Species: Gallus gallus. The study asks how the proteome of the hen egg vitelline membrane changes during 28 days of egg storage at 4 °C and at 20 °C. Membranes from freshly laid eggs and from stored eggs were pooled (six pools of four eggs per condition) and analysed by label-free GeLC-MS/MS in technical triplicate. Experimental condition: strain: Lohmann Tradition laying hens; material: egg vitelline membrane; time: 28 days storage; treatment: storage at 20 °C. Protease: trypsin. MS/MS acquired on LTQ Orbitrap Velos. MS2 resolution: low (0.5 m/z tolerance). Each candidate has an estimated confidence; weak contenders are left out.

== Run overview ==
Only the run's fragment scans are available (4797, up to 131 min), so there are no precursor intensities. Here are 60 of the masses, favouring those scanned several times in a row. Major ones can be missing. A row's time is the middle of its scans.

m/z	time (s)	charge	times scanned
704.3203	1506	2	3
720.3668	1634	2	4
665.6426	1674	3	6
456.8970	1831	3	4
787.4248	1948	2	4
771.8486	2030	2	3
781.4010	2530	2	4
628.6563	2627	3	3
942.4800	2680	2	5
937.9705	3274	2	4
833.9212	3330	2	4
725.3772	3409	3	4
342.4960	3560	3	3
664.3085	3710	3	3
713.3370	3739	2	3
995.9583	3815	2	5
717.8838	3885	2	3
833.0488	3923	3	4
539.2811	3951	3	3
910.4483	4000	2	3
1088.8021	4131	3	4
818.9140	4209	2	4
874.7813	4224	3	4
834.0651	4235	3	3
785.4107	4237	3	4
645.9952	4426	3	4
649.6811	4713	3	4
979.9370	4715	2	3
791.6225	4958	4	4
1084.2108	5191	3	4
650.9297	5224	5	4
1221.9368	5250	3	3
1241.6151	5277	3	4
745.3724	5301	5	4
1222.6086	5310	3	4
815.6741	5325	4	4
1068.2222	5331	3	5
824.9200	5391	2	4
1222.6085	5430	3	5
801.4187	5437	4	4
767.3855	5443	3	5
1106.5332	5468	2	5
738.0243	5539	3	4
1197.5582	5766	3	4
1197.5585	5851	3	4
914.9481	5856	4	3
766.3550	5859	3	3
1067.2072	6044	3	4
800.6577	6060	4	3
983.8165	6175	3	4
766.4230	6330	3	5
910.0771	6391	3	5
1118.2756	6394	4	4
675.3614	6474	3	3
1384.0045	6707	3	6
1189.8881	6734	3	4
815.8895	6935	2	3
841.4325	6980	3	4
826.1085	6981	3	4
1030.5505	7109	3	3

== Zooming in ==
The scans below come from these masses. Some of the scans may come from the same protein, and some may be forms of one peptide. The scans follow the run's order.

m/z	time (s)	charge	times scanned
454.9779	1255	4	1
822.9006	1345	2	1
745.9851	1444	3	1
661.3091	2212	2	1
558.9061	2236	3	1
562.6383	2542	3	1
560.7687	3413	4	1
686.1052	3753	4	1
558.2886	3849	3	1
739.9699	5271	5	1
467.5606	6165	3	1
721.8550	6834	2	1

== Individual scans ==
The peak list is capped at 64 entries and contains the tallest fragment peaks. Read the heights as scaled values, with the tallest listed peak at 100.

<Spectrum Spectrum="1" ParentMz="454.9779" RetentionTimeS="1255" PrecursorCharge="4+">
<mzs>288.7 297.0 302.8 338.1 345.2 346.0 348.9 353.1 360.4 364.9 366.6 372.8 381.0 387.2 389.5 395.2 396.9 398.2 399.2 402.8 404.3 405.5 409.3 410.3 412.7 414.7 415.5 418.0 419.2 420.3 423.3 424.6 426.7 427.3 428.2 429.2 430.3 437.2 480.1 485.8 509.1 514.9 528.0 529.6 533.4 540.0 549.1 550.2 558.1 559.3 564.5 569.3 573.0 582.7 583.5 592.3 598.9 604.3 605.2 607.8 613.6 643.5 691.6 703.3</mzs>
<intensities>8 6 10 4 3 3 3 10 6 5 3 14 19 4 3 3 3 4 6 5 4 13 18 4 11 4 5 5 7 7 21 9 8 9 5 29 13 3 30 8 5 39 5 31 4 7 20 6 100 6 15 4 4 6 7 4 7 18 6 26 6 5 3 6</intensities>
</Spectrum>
Top hit: AGM[Oxidation]C[Carbamidomethyl]PAVGSSPTRPTRR (0.95)
From: WAP four-disulfide core domain 2 (WFDC2, A0A8V0YTD7)
Peak identities: 381.0: b8 2+; 405.5: y11 3+; 424.6: b9 2+; 429.2: y12 3+; 485.8: y8 2+; 514.9: y14 3+; 529.6: y9 2+; 558.1: y10 2+; 604.3: b6; 605.2: b6 M+1; 607.8: y11 2+; 703.3: b7

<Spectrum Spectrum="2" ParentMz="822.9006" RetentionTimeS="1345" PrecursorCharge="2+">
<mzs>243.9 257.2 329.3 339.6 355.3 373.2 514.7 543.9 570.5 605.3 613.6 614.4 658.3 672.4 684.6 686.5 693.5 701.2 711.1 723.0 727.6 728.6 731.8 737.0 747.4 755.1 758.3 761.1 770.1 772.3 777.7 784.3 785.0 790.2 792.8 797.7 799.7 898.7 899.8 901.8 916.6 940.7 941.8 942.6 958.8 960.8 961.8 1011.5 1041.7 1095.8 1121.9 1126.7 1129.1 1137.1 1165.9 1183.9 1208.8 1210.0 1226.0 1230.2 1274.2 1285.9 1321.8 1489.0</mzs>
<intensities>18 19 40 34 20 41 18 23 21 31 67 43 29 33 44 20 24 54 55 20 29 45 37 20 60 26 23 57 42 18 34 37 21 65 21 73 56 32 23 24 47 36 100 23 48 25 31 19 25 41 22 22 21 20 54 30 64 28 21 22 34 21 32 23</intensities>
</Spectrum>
Top hit: AGMC[Carbamidomethyl]PAVGSSPTRPTR (0.90)
From: WAP four-disulfide core domain 2 (WFDC2, A0A8V0YTD7)
Peak identities: 355.3: y3-H2O; 373.2: y3; 613.6: y12 2+; 693.5: y13 2+; 727.6: y6

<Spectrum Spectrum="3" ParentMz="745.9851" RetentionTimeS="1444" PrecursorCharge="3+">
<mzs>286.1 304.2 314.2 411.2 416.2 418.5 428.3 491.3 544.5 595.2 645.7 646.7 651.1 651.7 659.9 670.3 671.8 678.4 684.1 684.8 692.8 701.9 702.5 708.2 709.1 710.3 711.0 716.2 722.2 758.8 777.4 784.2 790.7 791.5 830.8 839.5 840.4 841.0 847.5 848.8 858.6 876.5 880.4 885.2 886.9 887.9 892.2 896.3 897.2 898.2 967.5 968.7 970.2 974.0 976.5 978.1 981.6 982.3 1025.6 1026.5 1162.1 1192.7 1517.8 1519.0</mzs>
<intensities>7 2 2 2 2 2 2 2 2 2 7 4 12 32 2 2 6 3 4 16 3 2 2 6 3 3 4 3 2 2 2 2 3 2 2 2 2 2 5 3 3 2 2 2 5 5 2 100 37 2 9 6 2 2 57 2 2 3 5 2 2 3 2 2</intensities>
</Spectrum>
Top hit: DAVC[Carbamidomethyl]PNLC[Carbamidomethyl]TDDRDC[Carbamidomethyl]PGDKK (0.90)
From: WAP four-disulfide core domain 2 (WFDC2, A0A8V0YTD7)
Peak identities: 286.1: b3; 544.5: y5; 651.1: y16 3+; 790.7: y13 2+; 896.3: y15 2+; 981.6: b17 2+; 1025.6: y17 2+

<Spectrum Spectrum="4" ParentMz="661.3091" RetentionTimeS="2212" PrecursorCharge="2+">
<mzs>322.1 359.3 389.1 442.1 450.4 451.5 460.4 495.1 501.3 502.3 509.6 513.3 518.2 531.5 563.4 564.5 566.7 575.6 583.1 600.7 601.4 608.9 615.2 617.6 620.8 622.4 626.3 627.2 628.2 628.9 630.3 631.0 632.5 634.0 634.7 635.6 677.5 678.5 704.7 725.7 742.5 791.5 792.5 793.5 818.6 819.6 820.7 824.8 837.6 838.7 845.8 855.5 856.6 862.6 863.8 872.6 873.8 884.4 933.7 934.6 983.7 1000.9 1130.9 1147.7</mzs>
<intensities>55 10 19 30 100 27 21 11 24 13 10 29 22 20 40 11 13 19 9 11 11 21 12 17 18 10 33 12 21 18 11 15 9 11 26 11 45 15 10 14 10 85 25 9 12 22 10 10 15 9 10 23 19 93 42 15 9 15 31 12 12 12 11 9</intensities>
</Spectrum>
Top hit: GDDTAANNIQFR (0.99)
From: Vitelline membrane outer layer protein 1 (VMO1, P41366)
Peak identities: 322.1: y2; 389.1: b4; 442.1: b5-H2O; 450.4: y3; 451.5: y3 M+1; 460.4: b5; 513.3: b6-H2O; 518.2: y9 2+; 531.5: b6; 563.4: y4; 564.5: y4 M+1; 575.6: y10 2+; 677.5: y5; 678.5: y5 M+1; 742.5: b8-NH3; 791.5: y6; 792.5: y6 M+1; 855.5: b9-NH3; 862.6: y7; 872.6: b9; 873.8: b9 M+1; 933.7: y8; 934.6: y8 M+1; 1147.7: b11

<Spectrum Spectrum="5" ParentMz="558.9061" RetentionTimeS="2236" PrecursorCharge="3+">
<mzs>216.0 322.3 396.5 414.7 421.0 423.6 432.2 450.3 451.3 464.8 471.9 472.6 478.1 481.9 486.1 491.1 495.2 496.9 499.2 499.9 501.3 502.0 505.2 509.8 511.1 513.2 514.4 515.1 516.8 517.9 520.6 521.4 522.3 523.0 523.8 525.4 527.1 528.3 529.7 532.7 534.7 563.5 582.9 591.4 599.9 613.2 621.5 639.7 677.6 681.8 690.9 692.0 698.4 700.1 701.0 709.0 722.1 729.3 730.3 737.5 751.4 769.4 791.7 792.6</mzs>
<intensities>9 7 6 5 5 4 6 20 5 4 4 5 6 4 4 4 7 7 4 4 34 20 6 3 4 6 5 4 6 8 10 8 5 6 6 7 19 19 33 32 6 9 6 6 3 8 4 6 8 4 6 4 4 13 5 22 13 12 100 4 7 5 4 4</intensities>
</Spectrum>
Relative to scan 4, this peptide measures about 353.09 Da heavier. Shared peaks include scan 4's y2, y3, y4 and y9 2+.
Top hit: SQGGGDDTAANNIQFR and an aluminium ion in place of three protons (+23.958 Da), position not fixed by the fragments (0.90)
From: Vitelline membrane outer layer protein 1 (VMO1, P41366)
Peak identities: 216.0: b2; 322.3: y2; 450.3: y3; 451.3: y3 M+1; 517.9: y9 2+; 563.5: y4; 613.2: b13 2+ or a7; 677.6: y5 or b14 2+; 730.3: y14 2+

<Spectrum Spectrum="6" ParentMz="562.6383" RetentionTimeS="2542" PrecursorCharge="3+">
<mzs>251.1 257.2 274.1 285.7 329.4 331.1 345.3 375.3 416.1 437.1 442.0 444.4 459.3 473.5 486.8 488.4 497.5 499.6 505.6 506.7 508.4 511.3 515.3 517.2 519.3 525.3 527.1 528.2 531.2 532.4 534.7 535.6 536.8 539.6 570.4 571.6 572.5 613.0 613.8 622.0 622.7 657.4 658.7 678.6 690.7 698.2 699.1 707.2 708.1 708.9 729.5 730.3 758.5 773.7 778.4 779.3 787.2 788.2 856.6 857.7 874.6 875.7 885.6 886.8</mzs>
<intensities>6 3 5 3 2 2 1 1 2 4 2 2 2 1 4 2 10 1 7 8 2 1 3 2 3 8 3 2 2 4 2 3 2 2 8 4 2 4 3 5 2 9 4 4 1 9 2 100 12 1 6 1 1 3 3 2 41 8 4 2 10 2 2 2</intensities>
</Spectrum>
Top hit: IC[Carbamidomethyl]GLQTKVESPQGLR (0.99)
From: Vitelline membrane outer layer protein 1 (VMO1, P41366)
Peak identities: 274.1: b2; 331.1: b3; 444.4: b4; 515.3: b9 2+; 570.4: y5; 622.0: y11 2+; 657.4: y6; 678.6: y12 2+; 698.2: y13-H2O 2+; 707.2: y13 2+; 787.2: y14 2+; 885.6: y8; 886.8: y8 M+1

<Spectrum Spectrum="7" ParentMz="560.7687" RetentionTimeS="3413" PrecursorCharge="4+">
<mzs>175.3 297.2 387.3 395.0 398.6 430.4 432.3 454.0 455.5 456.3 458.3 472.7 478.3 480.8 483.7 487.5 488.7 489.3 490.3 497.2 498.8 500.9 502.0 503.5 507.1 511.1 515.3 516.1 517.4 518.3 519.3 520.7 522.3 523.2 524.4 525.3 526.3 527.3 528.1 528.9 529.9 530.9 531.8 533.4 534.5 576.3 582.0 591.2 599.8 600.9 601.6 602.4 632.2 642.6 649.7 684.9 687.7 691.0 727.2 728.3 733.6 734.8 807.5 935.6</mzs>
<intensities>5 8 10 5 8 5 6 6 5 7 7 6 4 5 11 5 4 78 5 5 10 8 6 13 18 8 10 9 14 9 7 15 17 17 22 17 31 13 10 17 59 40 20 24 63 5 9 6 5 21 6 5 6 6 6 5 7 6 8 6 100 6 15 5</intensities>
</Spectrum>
Top hit: no peptide assigned

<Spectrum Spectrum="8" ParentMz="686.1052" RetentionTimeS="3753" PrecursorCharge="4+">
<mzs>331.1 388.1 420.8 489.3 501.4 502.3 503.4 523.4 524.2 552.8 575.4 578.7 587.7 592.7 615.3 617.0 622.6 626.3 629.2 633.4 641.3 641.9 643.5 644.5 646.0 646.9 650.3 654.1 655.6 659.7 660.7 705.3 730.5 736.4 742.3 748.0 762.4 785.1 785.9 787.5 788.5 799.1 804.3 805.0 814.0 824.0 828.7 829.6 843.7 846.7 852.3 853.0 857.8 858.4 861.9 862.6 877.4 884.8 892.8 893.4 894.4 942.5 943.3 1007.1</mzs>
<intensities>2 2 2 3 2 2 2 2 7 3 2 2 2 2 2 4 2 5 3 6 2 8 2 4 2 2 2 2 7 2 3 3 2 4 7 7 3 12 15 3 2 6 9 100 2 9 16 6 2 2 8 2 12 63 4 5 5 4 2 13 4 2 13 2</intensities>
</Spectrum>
Top hit: [Carbamidomethyl]-IC[Carbamidomethyl]GLQTKVESPQGLRDDTALNNVR (0.85)
From: Vitelline membrane outer layer protein 1 (VMO1, P41366)
Peak identities: 331.1: b2; 629.2: b5; 730.5: b6; 736.4: y13 2+; 785.1: y14 2+ or b14 2+; 785.9: y21 3+ or b21 3+; 787.5: y7; 828.7: y15 2+; 857.8: y23 3+; 858.4: b7; 893.4: y16 2+; 942.5: y17 2+

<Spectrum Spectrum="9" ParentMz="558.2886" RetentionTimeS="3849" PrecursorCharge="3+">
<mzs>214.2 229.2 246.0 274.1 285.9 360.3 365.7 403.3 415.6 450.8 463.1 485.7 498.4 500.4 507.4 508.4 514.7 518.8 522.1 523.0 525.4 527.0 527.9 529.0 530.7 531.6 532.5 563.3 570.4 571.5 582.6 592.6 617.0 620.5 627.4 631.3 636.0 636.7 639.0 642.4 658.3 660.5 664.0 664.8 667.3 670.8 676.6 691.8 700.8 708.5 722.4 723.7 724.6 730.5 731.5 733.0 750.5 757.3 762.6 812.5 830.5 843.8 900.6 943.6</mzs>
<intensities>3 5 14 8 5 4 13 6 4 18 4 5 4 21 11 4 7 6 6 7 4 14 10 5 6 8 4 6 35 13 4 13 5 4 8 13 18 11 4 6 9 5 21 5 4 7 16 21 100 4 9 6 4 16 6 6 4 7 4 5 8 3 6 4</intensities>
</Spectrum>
Top hit: C[Carbamidomethyl]LEEQLGLC[Carbamidomethyl]PLK[Carbamidomethyl]R (0.70)
From: Gallinacin-11 (GAL11, Q6IV20), if the peptide is right
Peak identities: 274.1: b2; 360.3: y2; 365.7: y5 2+; 403.3: b3; 450.8: y7 2+; 507.4: y8 2+; 570.4: y4; 636.0: y10 2+; 642.4: b5-H2O; 700.8: y11 2+; 730.5: y5; 731.5: y5 M+1; 830.5: b7; 900.6: y7; 943.6: b8

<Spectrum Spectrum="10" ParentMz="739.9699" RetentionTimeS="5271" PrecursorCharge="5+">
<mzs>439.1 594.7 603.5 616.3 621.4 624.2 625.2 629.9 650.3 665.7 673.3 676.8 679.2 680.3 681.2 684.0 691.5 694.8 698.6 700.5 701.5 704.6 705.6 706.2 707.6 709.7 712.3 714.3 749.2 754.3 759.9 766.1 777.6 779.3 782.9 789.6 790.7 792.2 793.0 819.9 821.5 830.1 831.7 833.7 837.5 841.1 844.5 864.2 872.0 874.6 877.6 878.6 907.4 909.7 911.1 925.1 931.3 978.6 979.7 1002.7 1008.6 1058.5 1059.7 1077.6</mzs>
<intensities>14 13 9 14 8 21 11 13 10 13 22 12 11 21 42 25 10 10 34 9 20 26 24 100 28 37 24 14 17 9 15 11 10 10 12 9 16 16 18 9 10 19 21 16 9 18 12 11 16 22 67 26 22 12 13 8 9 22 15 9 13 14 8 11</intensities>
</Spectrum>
Top hit: unidentified

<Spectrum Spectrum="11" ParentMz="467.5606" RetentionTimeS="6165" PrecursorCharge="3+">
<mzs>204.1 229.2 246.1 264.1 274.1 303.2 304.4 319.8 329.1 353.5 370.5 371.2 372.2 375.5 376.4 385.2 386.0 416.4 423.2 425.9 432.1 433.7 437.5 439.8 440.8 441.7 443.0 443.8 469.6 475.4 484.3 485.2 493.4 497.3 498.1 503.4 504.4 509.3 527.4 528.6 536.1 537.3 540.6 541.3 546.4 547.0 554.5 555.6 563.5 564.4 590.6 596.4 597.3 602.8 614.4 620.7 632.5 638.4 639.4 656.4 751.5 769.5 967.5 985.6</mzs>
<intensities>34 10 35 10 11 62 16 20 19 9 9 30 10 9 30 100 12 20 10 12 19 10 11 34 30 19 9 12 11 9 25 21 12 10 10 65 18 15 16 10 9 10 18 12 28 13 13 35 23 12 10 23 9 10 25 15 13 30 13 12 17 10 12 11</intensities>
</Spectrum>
Top hit: C[Carbamidomethyl]LDGSVIESLVGK, carrying an aluminium ion in place of three protons (+23.958 Da) at an undetermined site (0.90)
From: Vitelline membrane outer layer protein 1 (VMO1, P41366)
Peak identities: 204.1: y2; 246.1: a2; 274.1: b2; 303.2: y3; 371.2: b3-H2O; 372.2: b3-H2O M+1; 385.2: y7 2+; 416.4: y4; 493.4: b9 2+; 503.4: y5; 504.4: y5 M+1; 656.4: y6; 769.5: y7; 985.6: b9

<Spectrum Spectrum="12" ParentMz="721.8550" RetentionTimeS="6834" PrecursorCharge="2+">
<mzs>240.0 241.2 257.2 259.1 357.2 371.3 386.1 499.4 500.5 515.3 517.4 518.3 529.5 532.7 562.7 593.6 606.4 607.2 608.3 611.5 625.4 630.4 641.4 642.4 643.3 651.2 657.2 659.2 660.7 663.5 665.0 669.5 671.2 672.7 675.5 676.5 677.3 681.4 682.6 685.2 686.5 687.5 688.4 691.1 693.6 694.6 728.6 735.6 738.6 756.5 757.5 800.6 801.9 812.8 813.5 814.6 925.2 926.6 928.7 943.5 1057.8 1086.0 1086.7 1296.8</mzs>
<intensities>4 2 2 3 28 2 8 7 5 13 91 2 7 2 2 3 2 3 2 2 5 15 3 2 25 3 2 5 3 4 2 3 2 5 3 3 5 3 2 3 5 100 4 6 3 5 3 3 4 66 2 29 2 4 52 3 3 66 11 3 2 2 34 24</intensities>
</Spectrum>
Top hit: C[Pyro-carbamidomethyl]LEEQLGLC[Carbamidomethyl]PLK (0.75)
From: Gallinacin-11 (GAL11, Q6IV20), if the peptide is right
Peak identities: 257.2: b2; 357.2: y3; 386.1: b3; 499.4: y4-H2O; 515.3: b4; 517.4: y4; 518.3: y4 M+1; 529.5: y9 2+; 625.4: b5-H2O; 630.4: y5; 643.3: b5; 669.5: y6-H2O; 687.5: y6; 688.4: y6 M+1; 756.5: b6; 757.5: b6 M+1; 800.6: y7; 813.5: b7; 814.6: b7 M+1; 926.6: b8; 928.7: y8; 1057.8: y9; 1086.7: b9; 1296.8: b11

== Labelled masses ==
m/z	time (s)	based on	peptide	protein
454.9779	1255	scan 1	AGM[Oxidation]C[Carbamidomethyl]PAVGSSPTRPTRR	WFDC2
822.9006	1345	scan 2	AGMC[Carbamidomethyl]PAVGSSPTRPTR	WFDC2
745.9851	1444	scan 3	DAVC[Carbamidomethyl]PNLC[Carbamidomethyl]TDDRDC[Carbamidomethyl]PGDKK	WFDC2
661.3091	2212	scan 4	GDDTAANNIQFR	VMO1
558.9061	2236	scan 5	SQGGGDDTAANNIQFR, carrying an aluminium ion in place of three protons (+23.958 Da) at an undetermined site	VMO1
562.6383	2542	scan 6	IC[Carbamidomethyl]GLQTKVESPQGLR	VMO1
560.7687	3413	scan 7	unknown	-
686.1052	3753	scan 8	[Carbamidomethyl]-IC[Carbamidomethyl]GLQTKVESPQGLRDDTALNNVR	VMO1
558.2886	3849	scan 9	C[Carbamidomethyl]LEEQLGLC[Carbamidomethyl]PLK[Carbamidomethyl]R (uncertain)	GAL11, if the peptide is right
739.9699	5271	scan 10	unknown	-
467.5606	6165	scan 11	C[Carbamidomethyl]LDGSVIESLVGK with an aluminium ion in place of three protons (+23.958 Da); the site is not settled	VMO1
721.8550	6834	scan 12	C[Pyro-carbamidomethyl]LEEQLGLC[Carbamidomethyl]PLK (uncertain)	GAL11, if the peptide is right

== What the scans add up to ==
- Scans 1, 2 and 3: 3 peptides of WAP four-disulfide core domain 2 (WFDC2, A0A8V0YTD7). These scans cover residues 59-75 and 153-171 of its 282 residues.
- Scans 4, 5, 6, 8 and 11: 5 peptides of Vitelline membrane outer layer protein 1 (VMO1, P41366). These scans cover residues 77-89, 114-129 and 155-178 of its 183 residues.